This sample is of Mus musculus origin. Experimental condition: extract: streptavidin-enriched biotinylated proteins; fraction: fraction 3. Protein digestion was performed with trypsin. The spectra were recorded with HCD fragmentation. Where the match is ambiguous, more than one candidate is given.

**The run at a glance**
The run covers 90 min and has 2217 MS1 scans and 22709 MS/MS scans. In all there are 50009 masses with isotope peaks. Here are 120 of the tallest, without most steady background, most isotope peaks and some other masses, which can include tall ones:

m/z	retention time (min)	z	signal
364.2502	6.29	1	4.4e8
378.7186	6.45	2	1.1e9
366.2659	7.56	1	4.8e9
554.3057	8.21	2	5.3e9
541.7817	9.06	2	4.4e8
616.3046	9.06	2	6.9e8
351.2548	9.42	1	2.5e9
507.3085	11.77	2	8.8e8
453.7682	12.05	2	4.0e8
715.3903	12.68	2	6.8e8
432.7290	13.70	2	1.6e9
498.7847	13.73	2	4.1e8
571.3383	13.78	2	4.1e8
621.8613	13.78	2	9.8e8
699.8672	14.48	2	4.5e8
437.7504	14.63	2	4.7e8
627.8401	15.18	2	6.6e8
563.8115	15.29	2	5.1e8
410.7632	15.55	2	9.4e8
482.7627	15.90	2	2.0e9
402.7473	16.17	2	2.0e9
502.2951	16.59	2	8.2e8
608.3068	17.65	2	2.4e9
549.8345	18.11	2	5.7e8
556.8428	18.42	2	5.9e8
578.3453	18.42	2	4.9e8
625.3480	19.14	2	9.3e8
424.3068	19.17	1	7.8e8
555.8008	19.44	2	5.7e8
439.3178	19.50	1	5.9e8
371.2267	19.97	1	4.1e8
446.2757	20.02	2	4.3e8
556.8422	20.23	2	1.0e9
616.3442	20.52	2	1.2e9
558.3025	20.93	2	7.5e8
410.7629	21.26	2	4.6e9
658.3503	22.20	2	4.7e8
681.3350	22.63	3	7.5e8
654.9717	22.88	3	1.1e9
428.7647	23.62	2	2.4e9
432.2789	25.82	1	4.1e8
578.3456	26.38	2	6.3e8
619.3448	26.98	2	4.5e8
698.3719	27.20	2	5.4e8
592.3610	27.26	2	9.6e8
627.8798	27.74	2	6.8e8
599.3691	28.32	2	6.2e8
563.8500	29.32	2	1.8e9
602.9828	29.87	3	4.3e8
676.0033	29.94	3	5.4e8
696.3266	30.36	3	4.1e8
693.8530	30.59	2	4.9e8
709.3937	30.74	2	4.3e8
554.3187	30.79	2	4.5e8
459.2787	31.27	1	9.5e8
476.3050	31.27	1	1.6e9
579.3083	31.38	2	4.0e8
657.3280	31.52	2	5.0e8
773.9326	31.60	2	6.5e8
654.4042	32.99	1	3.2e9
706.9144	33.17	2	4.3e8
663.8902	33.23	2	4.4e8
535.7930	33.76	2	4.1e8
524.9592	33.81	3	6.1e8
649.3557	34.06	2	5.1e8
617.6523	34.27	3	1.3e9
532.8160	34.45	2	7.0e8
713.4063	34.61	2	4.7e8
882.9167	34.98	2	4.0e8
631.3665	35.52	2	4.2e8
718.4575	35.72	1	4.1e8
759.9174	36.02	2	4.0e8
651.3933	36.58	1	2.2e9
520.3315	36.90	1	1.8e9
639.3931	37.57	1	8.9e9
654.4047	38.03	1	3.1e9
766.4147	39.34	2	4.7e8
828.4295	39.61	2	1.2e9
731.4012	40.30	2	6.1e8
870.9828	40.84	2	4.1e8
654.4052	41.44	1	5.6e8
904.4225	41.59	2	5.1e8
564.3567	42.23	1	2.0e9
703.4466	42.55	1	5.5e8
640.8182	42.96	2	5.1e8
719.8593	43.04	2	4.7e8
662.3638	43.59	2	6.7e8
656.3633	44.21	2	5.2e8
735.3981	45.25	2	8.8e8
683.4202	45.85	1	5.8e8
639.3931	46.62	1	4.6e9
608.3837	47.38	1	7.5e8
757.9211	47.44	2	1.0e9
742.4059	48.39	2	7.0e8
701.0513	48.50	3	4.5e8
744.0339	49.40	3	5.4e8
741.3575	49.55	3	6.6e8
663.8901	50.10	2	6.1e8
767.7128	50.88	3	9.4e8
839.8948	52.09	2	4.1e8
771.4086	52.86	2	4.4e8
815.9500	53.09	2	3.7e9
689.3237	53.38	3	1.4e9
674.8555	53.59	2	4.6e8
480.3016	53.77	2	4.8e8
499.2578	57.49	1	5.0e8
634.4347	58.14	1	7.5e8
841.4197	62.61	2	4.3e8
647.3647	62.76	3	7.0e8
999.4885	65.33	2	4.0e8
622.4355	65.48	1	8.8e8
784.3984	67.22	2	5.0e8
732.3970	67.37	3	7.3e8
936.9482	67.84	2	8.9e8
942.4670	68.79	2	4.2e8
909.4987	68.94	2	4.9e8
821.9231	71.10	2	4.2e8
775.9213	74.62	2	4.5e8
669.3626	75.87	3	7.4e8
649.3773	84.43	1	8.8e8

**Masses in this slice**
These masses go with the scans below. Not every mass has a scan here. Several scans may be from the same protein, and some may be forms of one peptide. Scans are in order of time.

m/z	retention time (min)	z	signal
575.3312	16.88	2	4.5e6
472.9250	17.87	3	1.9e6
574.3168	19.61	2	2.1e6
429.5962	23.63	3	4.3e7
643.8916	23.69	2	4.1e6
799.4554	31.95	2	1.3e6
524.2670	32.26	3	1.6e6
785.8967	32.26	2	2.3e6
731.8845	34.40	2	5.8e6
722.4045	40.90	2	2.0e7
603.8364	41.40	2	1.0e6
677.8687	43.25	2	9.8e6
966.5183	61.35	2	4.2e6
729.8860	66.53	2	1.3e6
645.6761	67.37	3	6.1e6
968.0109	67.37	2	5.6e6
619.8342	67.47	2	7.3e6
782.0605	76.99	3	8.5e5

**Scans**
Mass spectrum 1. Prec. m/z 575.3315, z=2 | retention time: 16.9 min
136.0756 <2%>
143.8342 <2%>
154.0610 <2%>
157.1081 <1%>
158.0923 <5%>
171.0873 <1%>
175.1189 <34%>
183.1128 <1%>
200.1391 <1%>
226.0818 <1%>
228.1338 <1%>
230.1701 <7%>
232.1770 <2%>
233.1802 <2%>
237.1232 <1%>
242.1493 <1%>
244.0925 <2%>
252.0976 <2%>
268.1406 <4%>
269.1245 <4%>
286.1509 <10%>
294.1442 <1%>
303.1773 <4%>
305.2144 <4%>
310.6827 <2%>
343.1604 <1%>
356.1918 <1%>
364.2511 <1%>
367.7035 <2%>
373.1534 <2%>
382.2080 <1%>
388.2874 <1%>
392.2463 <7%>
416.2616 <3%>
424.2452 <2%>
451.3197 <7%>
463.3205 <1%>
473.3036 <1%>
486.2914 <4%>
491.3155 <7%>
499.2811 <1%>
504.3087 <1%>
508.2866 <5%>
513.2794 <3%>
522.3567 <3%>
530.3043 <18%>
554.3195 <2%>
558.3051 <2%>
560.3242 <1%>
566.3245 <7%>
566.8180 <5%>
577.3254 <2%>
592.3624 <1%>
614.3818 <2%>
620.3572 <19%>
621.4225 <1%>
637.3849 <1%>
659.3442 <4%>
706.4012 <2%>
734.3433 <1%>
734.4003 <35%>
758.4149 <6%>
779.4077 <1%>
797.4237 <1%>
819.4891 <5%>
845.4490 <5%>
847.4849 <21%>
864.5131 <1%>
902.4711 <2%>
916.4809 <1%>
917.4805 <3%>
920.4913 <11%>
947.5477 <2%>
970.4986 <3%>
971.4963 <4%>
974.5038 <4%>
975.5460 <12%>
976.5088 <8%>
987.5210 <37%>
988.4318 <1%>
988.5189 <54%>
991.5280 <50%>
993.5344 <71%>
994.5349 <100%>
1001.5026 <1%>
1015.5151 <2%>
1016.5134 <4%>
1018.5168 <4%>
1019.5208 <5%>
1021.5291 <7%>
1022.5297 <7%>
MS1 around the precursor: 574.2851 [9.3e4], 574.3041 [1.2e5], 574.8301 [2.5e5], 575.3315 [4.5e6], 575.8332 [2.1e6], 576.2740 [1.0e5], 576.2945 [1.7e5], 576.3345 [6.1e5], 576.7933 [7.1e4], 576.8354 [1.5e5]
Best candidate: (+304.21)-SVENIQR
Conf.: 99%
Alternative assignments: nothing close
Peak annotations:
734.4003  b4
175.1189  y1
847.4849  b5
620.3572  b3
530.3043  y4
975.5460  b6
286.1509  y2-NH3
491.3155  b2
392.2463  b1
566.3245  precursor-H2O²⁺
758.4149  y6
158.0923  y1-NH3
819.4891  a5
566.8180  precursor-NH3²⁺
305.2144  intact tag
659.3442  y5
303.1773  y2
416.2616  y3
513.2794  y4-NH3
947.5477  a6
706.4012  a4
463.3205  a2
157.1081  y1-H2O
592.3624  a3
473.3036  b2-H2O
364.2511  a1
343.1604  int. VEN
356.1918  int. NIQ

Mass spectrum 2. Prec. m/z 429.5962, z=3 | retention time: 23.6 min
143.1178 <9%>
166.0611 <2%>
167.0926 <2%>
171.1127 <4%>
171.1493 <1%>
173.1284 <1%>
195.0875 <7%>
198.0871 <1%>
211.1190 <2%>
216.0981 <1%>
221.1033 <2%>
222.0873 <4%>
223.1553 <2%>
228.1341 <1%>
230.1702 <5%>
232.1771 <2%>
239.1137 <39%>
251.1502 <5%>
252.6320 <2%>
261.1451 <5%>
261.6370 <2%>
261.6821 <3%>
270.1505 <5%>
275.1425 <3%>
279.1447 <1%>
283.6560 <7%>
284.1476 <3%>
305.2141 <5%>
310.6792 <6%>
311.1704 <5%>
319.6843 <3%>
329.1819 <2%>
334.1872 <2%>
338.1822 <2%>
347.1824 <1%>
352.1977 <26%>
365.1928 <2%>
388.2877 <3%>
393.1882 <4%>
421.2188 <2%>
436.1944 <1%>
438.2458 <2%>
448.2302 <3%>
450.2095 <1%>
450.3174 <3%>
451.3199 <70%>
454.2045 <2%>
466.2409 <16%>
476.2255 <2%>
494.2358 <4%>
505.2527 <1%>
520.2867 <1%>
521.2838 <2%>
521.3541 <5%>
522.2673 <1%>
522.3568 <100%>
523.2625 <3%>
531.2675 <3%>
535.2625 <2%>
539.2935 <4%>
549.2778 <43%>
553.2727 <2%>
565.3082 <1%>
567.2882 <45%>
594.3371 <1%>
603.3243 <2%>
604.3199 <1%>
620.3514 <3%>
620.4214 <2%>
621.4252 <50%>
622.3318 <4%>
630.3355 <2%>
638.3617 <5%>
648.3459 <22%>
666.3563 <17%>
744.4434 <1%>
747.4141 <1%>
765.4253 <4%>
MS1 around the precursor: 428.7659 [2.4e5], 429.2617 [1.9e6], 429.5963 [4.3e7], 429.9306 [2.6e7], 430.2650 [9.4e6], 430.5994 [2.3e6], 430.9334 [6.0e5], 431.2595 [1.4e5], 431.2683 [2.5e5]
Best candidate: THINTVVAK(+304.21)
Conf.: 99%
Alternative assignments: nothing close
Peak annotations:
522.3568  y2
451.3199  y1
621.4252  y3
567.2882  b5
549.2778  b5-H2O
239.1137  b2
352.1977  b3
648.3459  b6-H2O
666.3563  b6
466.2409  b4
143.1178  int. VA-CO
305.2141  intact tag
311.1704  int. INT-H2O
638.3617  a6
251.1502  int. HI
539.2935  a5
171.1127  int. VA
765.4253  b7
261.6821  y2²⁺
284.1476  b5²⁺
448.2302  b4-H2O
275.1425  b5-H2O²⁺
334.1872  b3-H2O
223.1553  int. HI-CO
211.1190  a2
329.1819  int. INT
221.1033  b2-H2O
438.2458  a4
365.1928  int. HIN
228.1341  int. IN
216.0981  int. NT
198.0871  int. NT-H2O
747.4141  b7-H2O

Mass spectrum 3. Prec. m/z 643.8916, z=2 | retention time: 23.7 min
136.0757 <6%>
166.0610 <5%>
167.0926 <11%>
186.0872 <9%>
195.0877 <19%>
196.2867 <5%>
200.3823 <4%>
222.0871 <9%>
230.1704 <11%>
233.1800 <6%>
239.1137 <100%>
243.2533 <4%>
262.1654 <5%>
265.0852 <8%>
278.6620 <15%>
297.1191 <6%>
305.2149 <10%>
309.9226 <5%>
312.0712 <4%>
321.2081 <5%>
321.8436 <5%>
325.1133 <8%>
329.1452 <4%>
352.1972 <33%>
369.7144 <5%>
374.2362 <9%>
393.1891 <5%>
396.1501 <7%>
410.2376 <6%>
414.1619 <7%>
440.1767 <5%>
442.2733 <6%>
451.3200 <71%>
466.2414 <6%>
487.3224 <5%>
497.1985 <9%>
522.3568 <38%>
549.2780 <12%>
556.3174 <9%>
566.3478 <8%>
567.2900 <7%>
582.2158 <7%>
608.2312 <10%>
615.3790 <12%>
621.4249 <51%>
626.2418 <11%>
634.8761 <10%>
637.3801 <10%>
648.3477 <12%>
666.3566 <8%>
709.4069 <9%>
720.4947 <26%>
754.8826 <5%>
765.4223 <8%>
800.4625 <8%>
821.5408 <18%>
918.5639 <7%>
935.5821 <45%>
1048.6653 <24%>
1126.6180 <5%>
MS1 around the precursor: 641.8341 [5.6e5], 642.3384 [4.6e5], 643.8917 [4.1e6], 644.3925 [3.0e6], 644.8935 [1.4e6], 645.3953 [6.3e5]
The same neutral mass as scan 2, at another charge and at about the same time. Recurring here: that scan's b3, b4, b5, b6, b7, y1, y2 and y3.
Best candidate: THINTVVAK(+304.21)
Conf.: 99%
Alternative assignments: nothing close
Peak annotations:
239.1137  b2
451.3200  y1
621.4249  y3
935.5821  y6
522.3568  y2
352.1972  b3
720.4947  y4
1048.6653  y7
821.5408  y5
648.3477  b6-H2O
549.2780  b5-H2O
305.2149  intact tag
666.3566  b6
765.4223  b7
567.2900  b5
918.5639  y6-NH3
466.2414  b4

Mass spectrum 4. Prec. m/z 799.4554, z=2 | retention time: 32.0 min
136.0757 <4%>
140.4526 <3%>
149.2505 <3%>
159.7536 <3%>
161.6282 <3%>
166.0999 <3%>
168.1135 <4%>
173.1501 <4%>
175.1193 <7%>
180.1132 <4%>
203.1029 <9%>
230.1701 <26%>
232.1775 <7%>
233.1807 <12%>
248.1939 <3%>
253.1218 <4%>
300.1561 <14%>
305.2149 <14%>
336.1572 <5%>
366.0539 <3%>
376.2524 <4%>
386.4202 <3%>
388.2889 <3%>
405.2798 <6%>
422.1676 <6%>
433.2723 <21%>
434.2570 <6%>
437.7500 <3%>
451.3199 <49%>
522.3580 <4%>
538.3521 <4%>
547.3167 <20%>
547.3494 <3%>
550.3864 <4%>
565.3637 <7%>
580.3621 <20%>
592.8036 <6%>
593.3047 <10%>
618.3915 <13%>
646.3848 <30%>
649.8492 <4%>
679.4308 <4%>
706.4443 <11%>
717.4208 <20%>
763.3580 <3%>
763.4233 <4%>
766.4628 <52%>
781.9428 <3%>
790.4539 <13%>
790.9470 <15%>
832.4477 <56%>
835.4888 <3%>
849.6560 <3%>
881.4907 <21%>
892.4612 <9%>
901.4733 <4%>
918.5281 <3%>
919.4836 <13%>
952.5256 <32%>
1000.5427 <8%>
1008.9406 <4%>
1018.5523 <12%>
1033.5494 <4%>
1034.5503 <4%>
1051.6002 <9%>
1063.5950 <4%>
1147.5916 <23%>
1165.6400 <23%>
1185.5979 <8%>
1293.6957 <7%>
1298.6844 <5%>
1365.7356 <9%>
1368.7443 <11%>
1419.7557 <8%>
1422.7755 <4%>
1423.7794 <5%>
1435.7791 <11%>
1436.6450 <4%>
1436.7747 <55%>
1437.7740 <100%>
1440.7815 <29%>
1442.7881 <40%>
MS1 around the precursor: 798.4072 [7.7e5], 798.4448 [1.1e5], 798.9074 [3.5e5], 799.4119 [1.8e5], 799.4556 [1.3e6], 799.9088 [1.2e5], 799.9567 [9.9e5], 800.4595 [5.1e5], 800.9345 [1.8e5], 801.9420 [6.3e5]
Best candidate: (+304.21)-QNVADSVEK(+304.21)
Conf.: 99%
Alternative assignments: nothing close
Peak annotations:
832.4477  b5
766.4628  y4
451.3199  y1
952.5256  y6
646.3848  b3
1147.5916  b8
1165.6400  y8
433.2723  b1
881.4907  y5
580.3621  y2
547.3167  b2
717.4208  b4
790.9470  precursor-NH3²⁺
305.2149  intact tag
618.3915  a3
790.4539  precursor-H2O²⁺
919.4836  b6
1018.5523  b7
1051.6002  y7
1000.5427  b7-H2O
405.2798  a1
679.4308  y3
901.4733  b6-H2O

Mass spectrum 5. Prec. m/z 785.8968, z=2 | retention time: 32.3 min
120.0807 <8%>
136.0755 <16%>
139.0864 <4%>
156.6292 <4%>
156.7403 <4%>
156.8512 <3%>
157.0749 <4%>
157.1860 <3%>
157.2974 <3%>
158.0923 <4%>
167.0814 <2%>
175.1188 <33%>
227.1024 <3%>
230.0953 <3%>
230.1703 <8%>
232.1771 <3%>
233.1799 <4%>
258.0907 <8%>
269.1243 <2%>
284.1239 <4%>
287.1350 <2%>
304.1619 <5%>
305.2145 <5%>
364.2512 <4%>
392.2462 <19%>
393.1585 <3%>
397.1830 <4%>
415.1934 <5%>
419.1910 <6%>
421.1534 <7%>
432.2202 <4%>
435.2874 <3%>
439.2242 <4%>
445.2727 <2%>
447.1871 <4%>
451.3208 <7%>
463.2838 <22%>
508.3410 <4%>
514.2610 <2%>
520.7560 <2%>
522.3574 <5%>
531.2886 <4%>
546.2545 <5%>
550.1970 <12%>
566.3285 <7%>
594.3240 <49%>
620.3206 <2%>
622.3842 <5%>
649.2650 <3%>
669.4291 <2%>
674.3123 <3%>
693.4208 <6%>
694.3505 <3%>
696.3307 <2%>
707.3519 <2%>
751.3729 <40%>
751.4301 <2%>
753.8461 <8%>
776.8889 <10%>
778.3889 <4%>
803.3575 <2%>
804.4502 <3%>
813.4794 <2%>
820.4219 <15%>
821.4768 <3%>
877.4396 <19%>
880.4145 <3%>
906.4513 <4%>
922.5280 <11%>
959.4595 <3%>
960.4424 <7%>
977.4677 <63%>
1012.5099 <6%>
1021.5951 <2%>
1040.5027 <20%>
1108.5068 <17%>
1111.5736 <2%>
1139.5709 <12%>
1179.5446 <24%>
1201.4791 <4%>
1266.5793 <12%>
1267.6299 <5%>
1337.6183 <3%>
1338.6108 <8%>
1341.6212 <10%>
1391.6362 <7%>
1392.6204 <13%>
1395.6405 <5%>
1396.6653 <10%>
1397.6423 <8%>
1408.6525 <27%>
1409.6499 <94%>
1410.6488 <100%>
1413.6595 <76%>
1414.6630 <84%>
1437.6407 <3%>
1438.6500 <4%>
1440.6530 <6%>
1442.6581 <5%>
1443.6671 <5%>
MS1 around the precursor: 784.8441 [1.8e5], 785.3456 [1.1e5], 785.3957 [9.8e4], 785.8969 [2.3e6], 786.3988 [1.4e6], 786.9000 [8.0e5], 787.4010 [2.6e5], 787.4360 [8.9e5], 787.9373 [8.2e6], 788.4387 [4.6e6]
Best candidate: (+304.21)-SAMPEGYVQER
Conf.: 99%
Alternative assignments: nothing close
Peak annotations:
977.4677  y8
594.3240  b3
751.3729  y6
175.1188  y1
1179.5446  y10
463.2838  b2
1040.5027  b7
877.4396  b6
392.2462  b1
1108.5068  y9
136.0755  imm(Y)
820.4219  b5
1139.5709  b8
1396.6653  b10
776.8889  precursor-H2O²⁺
566.3285  a3
960.4424  y8-NH3
1012.5099  a7
415.1934  y3-NH3
305.2145  intact tag
546.2545  int. PEGYV
304.1619  y2
1267.6299  b9
432.2202  y3
284.1239  int. PEG
531.2886  y4
447.1871  int. PEGY
158.0923  y1-NH3
364.2512  a1
880.4145  y7
694.3505  y5
435.2874  a2
674.3123  int. PEGYVQ
959.4595  y8-H2O
287.1350  y2-NH3
1111.5736  a8
445.2727  b2-H2O
514.2610  y4-NH3

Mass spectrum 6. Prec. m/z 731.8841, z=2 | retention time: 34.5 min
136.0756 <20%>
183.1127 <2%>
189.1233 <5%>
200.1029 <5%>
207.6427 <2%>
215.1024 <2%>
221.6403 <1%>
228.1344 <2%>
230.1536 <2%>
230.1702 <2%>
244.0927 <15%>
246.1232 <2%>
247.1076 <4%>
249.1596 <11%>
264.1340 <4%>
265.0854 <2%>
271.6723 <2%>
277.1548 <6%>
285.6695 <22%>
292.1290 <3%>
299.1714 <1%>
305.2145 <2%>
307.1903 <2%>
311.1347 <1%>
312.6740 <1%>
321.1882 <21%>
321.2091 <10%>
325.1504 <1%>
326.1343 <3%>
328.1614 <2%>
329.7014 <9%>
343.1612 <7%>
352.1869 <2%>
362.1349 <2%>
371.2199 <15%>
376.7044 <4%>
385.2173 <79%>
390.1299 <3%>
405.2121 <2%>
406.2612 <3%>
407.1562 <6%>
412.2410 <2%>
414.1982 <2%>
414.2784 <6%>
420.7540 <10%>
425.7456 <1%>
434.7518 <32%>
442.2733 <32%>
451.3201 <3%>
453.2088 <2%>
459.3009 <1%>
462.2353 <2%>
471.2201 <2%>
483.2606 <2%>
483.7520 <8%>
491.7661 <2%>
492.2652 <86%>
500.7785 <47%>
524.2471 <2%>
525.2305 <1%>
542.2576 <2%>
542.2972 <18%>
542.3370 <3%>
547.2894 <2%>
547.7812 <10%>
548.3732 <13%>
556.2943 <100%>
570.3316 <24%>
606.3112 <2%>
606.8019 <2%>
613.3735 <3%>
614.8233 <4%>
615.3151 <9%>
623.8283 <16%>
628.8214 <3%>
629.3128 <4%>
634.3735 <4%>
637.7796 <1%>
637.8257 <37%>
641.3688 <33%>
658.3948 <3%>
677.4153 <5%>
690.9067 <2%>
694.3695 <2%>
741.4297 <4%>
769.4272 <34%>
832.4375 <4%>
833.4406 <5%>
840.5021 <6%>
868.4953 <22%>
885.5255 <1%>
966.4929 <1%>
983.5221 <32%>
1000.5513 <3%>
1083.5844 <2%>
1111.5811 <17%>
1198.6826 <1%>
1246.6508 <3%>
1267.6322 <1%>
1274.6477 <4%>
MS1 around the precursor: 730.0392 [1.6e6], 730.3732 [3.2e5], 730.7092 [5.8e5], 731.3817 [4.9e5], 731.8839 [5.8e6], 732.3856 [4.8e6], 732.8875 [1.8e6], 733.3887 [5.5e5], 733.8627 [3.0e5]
Best candidate: (+304.21)-HQAQVDQYLG
Conf.: 99%
Alternative assignments: nothing close
Peak annotations:
556.2943  b7²⁺
492.2652  b6²⁺
637.8257  b8²⁺
769.4272  b4
641.3688  b3
442.2733  b1
434.7518  b5²⁺
983.5221  b6
570.3316  b2
868.4953  b5
136.0756  imm(Y)
1111.5811  b7
244.0927  int. DQ
249.1596  int. YL-CO
547.7812  b7-NH3²⁺
483.7520  b6-NH3²⁺
343.1612  int. QVD
277.1548  int. YL
407.1562  int. DQY
840.5021  a5
414.2784  a1
200.1029  int. QA
189.1233  y2
741.4297  a4
1274.6477  b8
629.3128  b8-NH3²⁺
264.1340  int. QY-CO
613.3735  a3
292.1290  int. QY
628.8214  b8-H2O²⁺
1246.6508  a8
542.3370  a2
471.2201  int. QVDQ
1083.5844  a7
547.2894  b7-H2O²⁺
483.2606  b6-H2O²⁺
405.2121  int. QYL
414.1982  int. AQVD
228.1344  int. QV
305.2145  intact tag
328.1614  int. QAQ
352.1869  y3
694.3695  b9²⁺
215.1024  int. VD
462.2353  y4-H2O
299.1714  int. AQV
425.7456  b5-H2O²⁺
966.4929  b6-NH3

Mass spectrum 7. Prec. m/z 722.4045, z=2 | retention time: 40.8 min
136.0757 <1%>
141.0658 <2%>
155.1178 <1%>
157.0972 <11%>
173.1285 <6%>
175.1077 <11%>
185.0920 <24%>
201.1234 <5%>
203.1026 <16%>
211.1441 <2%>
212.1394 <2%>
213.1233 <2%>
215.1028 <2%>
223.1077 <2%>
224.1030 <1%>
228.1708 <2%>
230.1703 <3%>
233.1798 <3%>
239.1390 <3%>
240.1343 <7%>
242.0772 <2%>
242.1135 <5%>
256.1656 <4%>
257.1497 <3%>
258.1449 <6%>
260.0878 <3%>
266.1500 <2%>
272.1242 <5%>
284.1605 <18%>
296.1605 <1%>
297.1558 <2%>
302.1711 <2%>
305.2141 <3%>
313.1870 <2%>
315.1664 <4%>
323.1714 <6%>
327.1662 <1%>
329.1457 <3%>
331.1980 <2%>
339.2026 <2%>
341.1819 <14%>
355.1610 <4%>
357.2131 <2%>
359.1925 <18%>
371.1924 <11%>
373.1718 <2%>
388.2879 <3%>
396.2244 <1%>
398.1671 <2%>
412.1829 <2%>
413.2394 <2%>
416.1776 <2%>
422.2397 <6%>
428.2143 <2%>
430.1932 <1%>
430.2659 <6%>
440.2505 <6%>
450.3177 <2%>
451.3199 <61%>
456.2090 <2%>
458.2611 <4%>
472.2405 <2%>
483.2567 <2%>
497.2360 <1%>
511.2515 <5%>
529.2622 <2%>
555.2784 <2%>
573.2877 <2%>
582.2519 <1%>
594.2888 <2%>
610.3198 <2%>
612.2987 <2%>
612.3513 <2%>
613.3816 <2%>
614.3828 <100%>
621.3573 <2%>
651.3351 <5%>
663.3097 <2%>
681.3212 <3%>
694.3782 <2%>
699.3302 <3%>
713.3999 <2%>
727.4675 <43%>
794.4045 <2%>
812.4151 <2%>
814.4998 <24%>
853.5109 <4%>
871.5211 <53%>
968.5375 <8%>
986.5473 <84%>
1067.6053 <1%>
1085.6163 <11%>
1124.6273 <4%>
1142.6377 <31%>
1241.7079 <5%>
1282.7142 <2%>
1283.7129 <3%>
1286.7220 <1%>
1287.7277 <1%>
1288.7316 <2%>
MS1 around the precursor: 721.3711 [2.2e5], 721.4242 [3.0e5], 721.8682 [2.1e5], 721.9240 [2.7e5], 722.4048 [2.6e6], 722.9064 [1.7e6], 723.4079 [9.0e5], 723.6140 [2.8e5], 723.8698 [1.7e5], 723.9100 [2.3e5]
Best candidate: TTVGVDGSLYK(+304.21)
Conf.: 99%
Alternative assignments: nothing close
Peak annotations:
614.3828  y2
986.5473  y6
451.3199  y1
871.5211  y5
727.4675  y3
1142.6377  y8
185.0920  b2-H2O
814.4998  y4
284.1605  b3-H2O
359.1925  b4
203.1026  b2
341.1819  b4-H2O
1085.6163  y7
157.0972  int. VG
175.1077  a2
371.1924  int. VGVD
968.5375  y6-H2O
240.1343  int. TVG-H2O
440.2505  b5-H2O
173.1285  int. TV-CO
258.1449  int. TVG
430.2659  a5
272.1242  int. GVD
201.1234  int. TV
1241.7079  y9
1124.6273  y8-H2O
256.1656  int. VGV
458.2611  b5
853.5109  y5-H2O
260.0878  int. DGS
305.2141  intact tag
699.3302  b8-H2O
329.1457  int. GVDG
621.3573  y9²⁺
242.0772  int. DGS-H2O
215.1028  int. VD
573.2877  b6
812.4151  b9-H2O
302.1711  b3
331.1980  a4
612.2987  b7-H2O
612.3513  y9-H2O²⁺
555.2784  b6-H2O
373.1718  int. DGSL
357.2131  int. TVGV
713.3999  precursor-H2O²⁺
136.0757  imm(Y)
1067.6053  y7-H2O

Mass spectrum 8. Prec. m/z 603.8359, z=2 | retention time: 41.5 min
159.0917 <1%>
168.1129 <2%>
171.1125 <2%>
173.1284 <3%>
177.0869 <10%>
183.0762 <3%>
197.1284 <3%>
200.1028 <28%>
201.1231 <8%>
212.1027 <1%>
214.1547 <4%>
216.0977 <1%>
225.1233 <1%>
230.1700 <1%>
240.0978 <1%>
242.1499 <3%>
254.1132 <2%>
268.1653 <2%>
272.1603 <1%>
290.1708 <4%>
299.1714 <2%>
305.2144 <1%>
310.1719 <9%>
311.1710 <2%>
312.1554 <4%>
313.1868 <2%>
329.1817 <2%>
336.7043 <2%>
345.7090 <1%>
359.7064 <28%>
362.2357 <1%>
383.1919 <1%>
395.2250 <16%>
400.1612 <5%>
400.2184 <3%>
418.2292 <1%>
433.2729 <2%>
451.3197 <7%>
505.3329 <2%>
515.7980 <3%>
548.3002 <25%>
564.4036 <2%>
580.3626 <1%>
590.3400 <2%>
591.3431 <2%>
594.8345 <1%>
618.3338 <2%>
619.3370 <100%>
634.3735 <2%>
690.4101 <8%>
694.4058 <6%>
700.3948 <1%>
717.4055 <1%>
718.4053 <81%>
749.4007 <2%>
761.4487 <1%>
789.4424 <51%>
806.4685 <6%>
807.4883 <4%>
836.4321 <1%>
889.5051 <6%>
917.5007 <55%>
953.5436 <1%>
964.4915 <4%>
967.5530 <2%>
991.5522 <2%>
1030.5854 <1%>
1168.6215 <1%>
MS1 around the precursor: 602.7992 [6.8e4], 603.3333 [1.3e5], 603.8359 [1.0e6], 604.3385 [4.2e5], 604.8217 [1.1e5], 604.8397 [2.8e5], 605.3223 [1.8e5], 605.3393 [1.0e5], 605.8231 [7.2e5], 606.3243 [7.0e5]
Best candidate: (+304.21)-GADAVAQISA
Conf.: 99%
Alternative assignments: nothing close
Peak annotations:
619.3370  b4
718.4053  b5
917.5007  b7
789.4424  b6
200.1028  int. AQ
548.3002  b3
177.0869  y2
201.1231  int. IS
690.4101  a5
889.5051  a7
290.1708  y3
214.1547  int. QI-CO
242.1499  int. QI
400.2184  y4-H2O
173.1284  int. IS-CO
433.2729  b2
311.1710  int. QIS-H2O
329.1817  int. QIS
591.3431  a4
171.1125  int. AV
299.1714  int. VAQ
313.1868  int. AQI
418.2292  y4
362.2357  b1
594.8345  precursor-H2O²⁺
700.3948  b5-H2O
305.2144  intact tag
1030.5854  b8
272.1603  y3-H2O
761.4487  a6

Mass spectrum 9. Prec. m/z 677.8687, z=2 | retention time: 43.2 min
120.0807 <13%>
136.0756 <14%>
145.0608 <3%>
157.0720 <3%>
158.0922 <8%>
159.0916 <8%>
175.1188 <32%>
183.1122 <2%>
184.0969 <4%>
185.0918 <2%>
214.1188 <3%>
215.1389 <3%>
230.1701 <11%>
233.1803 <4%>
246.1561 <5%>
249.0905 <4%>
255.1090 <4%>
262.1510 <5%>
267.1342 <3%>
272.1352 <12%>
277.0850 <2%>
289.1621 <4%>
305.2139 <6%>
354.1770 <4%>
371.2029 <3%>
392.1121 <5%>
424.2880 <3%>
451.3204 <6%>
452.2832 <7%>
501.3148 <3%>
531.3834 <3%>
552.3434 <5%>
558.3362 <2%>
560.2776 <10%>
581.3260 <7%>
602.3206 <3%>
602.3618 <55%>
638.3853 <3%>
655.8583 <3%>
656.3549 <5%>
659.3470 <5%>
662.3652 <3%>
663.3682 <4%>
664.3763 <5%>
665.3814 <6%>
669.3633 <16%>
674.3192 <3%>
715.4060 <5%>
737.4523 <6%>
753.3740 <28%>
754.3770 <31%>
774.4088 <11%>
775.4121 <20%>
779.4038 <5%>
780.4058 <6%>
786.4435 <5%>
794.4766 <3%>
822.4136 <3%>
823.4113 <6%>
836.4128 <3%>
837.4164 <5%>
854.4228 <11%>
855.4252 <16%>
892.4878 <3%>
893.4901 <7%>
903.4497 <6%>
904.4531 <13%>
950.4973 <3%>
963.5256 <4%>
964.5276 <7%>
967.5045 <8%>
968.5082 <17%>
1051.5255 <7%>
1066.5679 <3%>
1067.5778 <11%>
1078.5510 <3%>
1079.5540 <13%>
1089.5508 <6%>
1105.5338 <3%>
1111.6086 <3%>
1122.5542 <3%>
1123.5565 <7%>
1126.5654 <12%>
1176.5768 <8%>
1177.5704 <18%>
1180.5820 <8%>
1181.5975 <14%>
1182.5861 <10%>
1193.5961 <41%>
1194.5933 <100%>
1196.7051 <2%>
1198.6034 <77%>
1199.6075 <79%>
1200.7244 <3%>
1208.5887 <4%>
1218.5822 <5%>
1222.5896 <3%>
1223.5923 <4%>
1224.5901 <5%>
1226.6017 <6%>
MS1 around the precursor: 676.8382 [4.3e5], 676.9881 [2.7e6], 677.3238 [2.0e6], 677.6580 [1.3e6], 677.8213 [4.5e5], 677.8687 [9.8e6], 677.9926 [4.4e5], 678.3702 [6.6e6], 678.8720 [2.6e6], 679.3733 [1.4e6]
Best candidate: (+304.21)-FEGDTLVNR
Conf.: 99%
Alternative assignments: nothing close
Peak annotations:
602.3618  y5
175.1188  y1
753.3740  b4
120.0807  imm(F)
272.1352  y2-NH3
774.4088  y7
854.4228  b5
967.5045  b6
158.0922  y1-NH3
581.3260  b2
452.2832  b1
305.2139  intact tag
903.4497  y8
289.1621  y2
1066.5679  b7
501.3148  y4
424.2880  a1
371.2029  y3-NH3
836.4128  b5-H2O

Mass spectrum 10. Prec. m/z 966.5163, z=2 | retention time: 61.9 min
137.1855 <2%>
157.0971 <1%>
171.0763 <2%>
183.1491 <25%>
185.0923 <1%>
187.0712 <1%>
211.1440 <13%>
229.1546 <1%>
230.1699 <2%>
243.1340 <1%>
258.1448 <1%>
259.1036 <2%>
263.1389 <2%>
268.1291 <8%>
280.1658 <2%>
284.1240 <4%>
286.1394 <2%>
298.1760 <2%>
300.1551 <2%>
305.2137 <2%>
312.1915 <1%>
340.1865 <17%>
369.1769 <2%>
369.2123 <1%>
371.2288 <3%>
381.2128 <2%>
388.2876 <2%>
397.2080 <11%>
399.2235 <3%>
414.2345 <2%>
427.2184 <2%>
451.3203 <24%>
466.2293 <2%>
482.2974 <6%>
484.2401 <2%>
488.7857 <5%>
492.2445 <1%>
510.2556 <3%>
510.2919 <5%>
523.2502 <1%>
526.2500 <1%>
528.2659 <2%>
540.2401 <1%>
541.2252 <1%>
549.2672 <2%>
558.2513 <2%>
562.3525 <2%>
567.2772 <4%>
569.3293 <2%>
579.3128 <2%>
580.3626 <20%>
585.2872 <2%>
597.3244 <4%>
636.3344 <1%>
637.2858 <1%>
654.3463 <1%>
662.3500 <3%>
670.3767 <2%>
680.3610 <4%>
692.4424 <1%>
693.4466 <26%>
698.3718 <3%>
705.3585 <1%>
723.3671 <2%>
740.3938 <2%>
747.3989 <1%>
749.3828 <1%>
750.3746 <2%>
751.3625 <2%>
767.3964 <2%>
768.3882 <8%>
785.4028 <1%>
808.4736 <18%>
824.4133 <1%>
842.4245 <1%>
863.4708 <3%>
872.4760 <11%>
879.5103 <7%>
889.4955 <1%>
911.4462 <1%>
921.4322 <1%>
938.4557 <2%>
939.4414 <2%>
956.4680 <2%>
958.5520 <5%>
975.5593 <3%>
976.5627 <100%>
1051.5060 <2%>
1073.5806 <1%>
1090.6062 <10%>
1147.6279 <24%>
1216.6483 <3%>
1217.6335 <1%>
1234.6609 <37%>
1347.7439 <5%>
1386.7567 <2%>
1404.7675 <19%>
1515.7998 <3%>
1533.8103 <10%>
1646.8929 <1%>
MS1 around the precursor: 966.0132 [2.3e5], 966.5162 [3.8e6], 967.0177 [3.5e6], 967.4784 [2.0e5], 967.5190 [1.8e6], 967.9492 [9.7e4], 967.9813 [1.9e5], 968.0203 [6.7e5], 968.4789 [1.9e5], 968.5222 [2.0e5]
Best candidate: TSPIEGLSGNPADLEK(+304.21)
Conf.: 99%
Alternative assignments: nothing close
Peak annotations:
976.5627  y6
1234.6609  y9
693.4466  y3
183.1491  int. PI-CO
1147.6279  y8
451.3203  y1
580.3626  y2
1404.7675  y11
808.4736  y4
340.1865  int. PIE
211.1440  int. PI
872.4760  y14²⁺
397.2080  int. PIEG
1090.6062  y7
1533.8103  y12
268.1291  b3-H2O
879.5103  y5
1347.7439  y10
510.2919  int. PIEGL
958.5520  y6-H2O
680.3610  b7-H2O
597.3244  int. PIEGLS
284.1240  int. PAD
567.2772  b6-H2O
698.3718  b7
863.4708  y14-H2O²⁺
399.2235  b4
510.2556  b5-H2O
371.2288  a4
1515.7998  y12-H2O
1216.6483  y9-H2O
427.2184  int. SPIE
300.1551  int. IEG
585.2872  b6
956.4680  b10
562.3525  y2-H2O
670.3767  a7
528.2659  b5
939.4414  b10-NH3
938.4557  b10-H2O
286.1394  b3
305.2137  intact tag
298.1760  int. SPI
1386.7567  y11-H2O
259.1036  int. SGN
171.0763  b2-H2O
381.2128  b4-H2O
280.1658  int. SPI-H2O
526.2500  int. PADLE
1646.8929  y13
824.4133  b9-H2O
785.4028  b8
243.1340  int. IE
1073.5806  y7-NH3
1217.6335  y9-NH3
187.0712  int. EG
185.0923  int. SP
157.0971  int. SP-CO
842.4245  b9
258.1448  a3

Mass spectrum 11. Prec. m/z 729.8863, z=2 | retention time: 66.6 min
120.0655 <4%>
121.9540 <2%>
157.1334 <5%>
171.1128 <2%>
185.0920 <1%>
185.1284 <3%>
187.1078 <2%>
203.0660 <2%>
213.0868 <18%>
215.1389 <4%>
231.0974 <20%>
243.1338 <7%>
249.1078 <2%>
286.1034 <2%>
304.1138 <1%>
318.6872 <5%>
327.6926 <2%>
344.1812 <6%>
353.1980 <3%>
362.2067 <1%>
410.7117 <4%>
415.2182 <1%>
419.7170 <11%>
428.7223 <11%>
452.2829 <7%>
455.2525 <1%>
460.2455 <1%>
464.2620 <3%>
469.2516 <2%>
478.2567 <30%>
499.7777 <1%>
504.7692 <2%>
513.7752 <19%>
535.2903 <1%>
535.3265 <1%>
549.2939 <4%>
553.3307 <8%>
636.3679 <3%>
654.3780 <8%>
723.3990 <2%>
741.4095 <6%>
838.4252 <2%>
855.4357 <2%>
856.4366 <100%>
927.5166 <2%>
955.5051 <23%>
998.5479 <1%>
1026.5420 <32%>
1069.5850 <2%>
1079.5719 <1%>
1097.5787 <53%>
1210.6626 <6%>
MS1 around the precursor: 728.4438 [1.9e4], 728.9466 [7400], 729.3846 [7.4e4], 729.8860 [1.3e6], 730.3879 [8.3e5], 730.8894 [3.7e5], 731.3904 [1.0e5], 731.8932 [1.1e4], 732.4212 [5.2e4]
Best candidate: (+304.21)-FTTSDVAAIET
Conf.: 99%
Alternative assignments: nothing close
Peak annotations:
856.4366  b5
1097.5787  b8
1026.5420  b7
955.5051  b6
231.0974  y2-H2O
553.3307  b2
654.3780  b3
452.2829  b1
243.1338  int. IE
344.1812  y3-H2O
1210.6626  b9
741.4095  b4
157.1334  int. AI-CO
215.1389  int. IE-CO
120.0655  y1
185.1284  int. AI
636.3679  b3-H2O
249.1078  y2
838.4252  b5-H2O
1069.5850  a8
723.3990  b4-H2O
203.0660  int. SD
171.1128  int. VA
286.1034  int. TSD-H2O
415.2182  y4-H2O
304.1138  int. TSD
998.5479  a7
1079.5719  b8-H2O

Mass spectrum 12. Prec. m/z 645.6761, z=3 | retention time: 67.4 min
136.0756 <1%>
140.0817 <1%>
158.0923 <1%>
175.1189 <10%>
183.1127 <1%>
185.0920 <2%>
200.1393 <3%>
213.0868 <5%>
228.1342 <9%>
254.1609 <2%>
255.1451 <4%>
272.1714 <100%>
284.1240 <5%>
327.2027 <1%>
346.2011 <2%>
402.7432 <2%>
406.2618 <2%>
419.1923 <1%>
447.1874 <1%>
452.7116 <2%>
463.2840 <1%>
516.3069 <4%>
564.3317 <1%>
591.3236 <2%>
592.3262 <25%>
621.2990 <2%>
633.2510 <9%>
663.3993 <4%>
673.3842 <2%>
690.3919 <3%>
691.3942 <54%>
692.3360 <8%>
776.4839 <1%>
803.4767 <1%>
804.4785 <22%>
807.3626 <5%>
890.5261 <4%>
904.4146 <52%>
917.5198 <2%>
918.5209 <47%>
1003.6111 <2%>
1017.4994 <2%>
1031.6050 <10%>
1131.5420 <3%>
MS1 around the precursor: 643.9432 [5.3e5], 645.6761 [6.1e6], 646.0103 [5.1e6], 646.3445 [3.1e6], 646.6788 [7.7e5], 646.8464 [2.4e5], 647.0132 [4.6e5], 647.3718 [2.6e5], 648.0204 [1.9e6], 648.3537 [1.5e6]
Best candidate: (+304.21)-TGEVLNIPDAYADPR
Conf.: 99%
Alternative assignments: nothing close
Peak annotations:
272.1714  y2
691.3942  b4
904.4146  y8
918.5209  b6
592.3262  b3
804.4785  b5
175.1189  y1
1031.6050  b7
228.1342  int. LN
633.2510  int. PDAYAD
692.3360  y6
284.1240  int. PDA
213.0868  int. PD
807.3626  y7
890.5261  a6
255.1451  y2-NH3
663.3993  a4
1131.5420  y10
200.1393  int. LN-CO
406.2618  b1
673.3842  b4-H2O
621.2990  y5
1017.4994  y9
1003.6111  a7
452.7116  y8²⁺
254.1609  y2-H2O
185.0920  int. PD-CO
564.3317  a3
327.2027  int. VLN
447.1874  int. PDAY
136.0756  imm(Y)
463.2840  b2
776.4839  a5
158.0923  y1-NH3

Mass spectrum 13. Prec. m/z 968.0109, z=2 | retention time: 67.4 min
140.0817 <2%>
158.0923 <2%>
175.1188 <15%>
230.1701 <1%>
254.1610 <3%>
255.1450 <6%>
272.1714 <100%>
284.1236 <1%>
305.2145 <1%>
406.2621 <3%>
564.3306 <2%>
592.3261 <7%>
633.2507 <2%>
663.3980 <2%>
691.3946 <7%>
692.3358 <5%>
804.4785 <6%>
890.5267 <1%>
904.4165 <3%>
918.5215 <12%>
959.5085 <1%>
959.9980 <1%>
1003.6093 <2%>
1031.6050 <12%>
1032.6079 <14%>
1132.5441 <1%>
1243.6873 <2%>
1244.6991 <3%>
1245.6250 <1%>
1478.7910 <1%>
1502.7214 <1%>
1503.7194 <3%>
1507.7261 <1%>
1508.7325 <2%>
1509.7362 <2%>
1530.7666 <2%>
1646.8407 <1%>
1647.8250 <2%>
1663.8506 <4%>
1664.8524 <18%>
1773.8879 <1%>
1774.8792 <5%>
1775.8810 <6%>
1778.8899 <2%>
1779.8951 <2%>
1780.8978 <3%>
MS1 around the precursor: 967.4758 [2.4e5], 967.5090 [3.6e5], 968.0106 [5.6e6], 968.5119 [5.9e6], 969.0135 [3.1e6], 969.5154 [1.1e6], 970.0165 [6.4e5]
The same neutral mass as scan 12, at another charge and at about the same time. Recurring here: that scan's b4, b5, b6, b7, y1, y2, y6 and y8.
Best candidate: (+304.21)-TGEVLNIPDAYADPR
Conf.: 99%
Alternative assignments: nothing close
Peak annotations:
272.1714  y2
175.1188  y1
1032.6079  b7 M+1
1031.6050  b7
918.5215  b6
691.3946  b4
592.3261  b3
804.4785  b5
255.1450  y2-NH3
692.3358  y6
1663.8506  b13
406.2621  b1
904.4165  y8
254.1610  y2-H2O
1244.6991  b9 M+1
1243.6873  b9
158.0923  y1-NH3
633.2507  int. PDAYAD
1003.6093  a7
663.3980  a4
564.3306  a3
284.1236  int. PDA
890.5267  a6
305.2145  intact tag

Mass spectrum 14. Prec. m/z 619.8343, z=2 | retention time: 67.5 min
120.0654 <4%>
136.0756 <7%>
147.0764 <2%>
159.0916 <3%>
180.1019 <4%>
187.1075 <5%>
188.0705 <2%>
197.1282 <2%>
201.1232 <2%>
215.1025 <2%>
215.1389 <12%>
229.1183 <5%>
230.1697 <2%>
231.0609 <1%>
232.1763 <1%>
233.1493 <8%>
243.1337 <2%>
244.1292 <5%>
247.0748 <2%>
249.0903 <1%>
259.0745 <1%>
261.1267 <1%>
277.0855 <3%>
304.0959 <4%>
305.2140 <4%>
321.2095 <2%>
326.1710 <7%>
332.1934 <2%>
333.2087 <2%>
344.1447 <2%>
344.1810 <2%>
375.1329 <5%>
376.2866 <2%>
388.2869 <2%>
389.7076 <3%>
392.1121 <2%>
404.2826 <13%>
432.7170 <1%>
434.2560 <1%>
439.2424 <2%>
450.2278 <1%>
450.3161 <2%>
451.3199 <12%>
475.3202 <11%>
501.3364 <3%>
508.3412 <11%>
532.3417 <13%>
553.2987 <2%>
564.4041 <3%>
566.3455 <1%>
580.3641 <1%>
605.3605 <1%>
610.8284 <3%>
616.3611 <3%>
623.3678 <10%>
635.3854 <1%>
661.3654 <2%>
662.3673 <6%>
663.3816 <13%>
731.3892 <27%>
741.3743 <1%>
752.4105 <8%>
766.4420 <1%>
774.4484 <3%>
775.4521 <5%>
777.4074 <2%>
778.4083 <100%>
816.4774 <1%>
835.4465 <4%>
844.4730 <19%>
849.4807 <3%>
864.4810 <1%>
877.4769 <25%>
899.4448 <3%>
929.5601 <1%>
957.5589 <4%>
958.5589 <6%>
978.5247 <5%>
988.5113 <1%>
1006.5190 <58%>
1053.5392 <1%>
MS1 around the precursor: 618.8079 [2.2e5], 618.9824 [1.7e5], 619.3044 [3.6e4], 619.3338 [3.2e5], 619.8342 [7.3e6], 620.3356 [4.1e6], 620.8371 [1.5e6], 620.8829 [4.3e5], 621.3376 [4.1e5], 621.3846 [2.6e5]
Best candidate: (+304.21)-VAGMDVELT
Conf.: 99%
Alternative assignments: nothing close
Peak annotations:
778.4083  b5
1006.5190  b7
877.4769  b6
404.2826  b1
532.3417  b3
663.3816  b4
215.1389  y2-H2O
475.3202  b2
233.1493  y2
229.1183  int. VE
978.5247  a7
187.1075  int. DV-CO
375.1329  int. AGMD
304.0959  int. GMD
305.2140  intact tag
120.0654  y1
610.8284  precursor-H2O²⁺
849.4807  a6
247.0748  int. MD
376.2866  a1
344.1810  y3-H2O
215.1025  int. DV
344.1447  int. DVE
201.1232  int. VE-CO
243.1337  int. EL
635.3854  a4
988.5113  b7-H2O

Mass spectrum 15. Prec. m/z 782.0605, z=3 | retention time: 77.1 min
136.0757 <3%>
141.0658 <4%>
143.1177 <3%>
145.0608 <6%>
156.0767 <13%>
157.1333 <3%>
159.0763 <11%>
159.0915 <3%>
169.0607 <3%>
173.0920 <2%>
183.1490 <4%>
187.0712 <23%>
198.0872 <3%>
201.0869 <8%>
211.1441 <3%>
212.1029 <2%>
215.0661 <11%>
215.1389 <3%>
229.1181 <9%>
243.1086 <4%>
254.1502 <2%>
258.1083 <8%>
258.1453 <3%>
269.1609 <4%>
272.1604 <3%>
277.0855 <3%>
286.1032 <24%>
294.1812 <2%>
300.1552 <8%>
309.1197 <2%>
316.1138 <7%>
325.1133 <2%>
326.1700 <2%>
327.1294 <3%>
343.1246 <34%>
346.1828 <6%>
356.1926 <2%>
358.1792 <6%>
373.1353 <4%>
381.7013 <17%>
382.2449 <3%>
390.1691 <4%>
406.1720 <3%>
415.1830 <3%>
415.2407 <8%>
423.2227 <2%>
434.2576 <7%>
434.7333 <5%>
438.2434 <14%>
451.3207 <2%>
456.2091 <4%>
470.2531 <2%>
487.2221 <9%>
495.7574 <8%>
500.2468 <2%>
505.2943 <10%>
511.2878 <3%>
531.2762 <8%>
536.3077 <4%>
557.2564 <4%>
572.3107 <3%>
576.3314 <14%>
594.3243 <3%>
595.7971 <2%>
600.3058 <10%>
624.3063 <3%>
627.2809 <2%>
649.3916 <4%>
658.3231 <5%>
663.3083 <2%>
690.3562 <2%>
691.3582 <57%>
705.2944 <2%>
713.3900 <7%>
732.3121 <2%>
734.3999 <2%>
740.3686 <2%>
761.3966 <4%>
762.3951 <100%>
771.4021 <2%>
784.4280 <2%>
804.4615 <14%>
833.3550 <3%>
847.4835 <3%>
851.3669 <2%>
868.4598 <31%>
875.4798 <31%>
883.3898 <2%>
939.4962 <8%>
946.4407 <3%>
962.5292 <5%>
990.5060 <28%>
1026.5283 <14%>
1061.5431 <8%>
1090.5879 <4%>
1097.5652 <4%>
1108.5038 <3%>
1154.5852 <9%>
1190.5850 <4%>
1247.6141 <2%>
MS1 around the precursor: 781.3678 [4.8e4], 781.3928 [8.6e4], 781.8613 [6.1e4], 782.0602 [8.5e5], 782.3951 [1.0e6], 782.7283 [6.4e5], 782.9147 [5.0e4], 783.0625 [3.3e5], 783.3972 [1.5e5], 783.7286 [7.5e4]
Best candidate: (+304.21)-EAADAIDAEGASAPLM(+15.99)ELLH
Conf.: 99%
Alternative assignments: nothing close
Peak annotations:
762.3951  b5
691.3582  b4
875.4798  b6
868.4598  y7
990.5060  b7
187.0712  int. AD
1026.5283  y9
804.4615  y7-CH4SO
576.3314  b3
156.0767  y1
159.0763  int. AS
505.2943  b2
600.3058  int. PLM(+15.99)EL
1154.5852  y11
487.2221  int. PLM(+15.99)E
229.1181  int. ID
258.1083  int. AAD
201.0869  int. AE
939.4962  y8
300.1552  int. DAI
1061.5431  b8
434.2576  b1
713.3900  int. PLM(+15.99)ELL
316.1138  int. DAE
358.1792  int. PLM(+15.99)
434.7333  y7²⁺
962.5292  y9-CH4SO
658.3231  y5
1090.5879  y11-CH4SO
373.1353  int. DAEG
269.1609  y2
1190.5850  b9
390.1691  int. LM(+15.99)E
183.1490  int. PL-CO
141.0658  int. AS-H2O
1097.5652  y10
415.1830  int. DAID
277.0855  int. M(+15.99)E
382.2449  y3
847.4835  a6
211.1441  int. PL
594.3243  y5-CH4SO
511.2878  y4
173.0920  int. AE-CO
771.4021  y6
734.3999  a5
470.2531  y8²⁺
1247.6141  b10

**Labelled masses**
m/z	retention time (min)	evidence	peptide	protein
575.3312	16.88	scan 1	(+304.21)-SVENIQR	Jup
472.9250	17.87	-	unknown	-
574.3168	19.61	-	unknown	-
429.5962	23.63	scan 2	THINTVVAK(+304.21)	Rtn1
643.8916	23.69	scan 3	THINTVVAK(+304.21)	Rtn1
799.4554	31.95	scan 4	(+304.21)-QNVADSVEK(+304.21)	Prex1
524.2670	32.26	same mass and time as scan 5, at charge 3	(+304.21)-SAMPEGYVQER	GFP
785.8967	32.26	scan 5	(+304.21)-SAMPEGYVQER	GFP
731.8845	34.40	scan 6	(+304.21)-HQAQVDQYLG	Rtn1
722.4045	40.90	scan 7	TTVGVDGSLYK(+304.21)	Hk1
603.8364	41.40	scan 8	(+304.21)-GADAVAQISA	Atp2b4
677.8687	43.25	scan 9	(+304.21)-FEGDTLVNR	GFP
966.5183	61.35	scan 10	TSPIEGLSGNPADLEK(+304.21)	Atp2b4
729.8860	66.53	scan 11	(+304.21)-FTTSDVAAIET	Hk1
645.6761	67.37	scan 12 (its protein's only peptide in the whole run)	(+304.21)-TGEVLNIPDAYADPR	Pde10a (rests on one peptide)
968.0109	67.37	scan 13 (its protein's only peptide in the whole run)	(+304.21)-TGEVLNIPDAYADPR	Pde10a (rests on one peptide)
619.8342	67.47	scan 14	(+304.21)-VAGMDVELT	Ywhae
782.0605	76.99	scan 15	(+304.21)-EAADAIDAEGASAPLM(+15.99)ELLH	Jup

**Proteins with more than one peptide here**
- Scans 1 and 15: 2 peptides of Junction plakoglobin (Jup, Q02257). These scans cover residues 596-602 and 616-635 of its 745 residues.
- Scans 2, 3 and 6: 2 peptides of Reticulon-1 (Rtn1, Q8K0T0). These scans cover residues 746-755 and 759-767 of its 780 residues.
- Scans 5 and 9: 2 peptides of Green fluorescent protein (GFP, P42212, Aequorea victoria). These scans cover residues 86-96 and 114-122 of its 238 residues.
- Scans 7 and 11: 2 peptides of Hexokinase-1 (Hk1, P17710). These scans cover residues 390-400 and 464-474 of its 974 residues.
- Scans 8 and 10: 2 peptides of Plasma membrane calcium-transporting ATPase 4 (Atp2b4, Q6Q477). These scans cover residues 37-46 and 60-75 of its 1205 residues.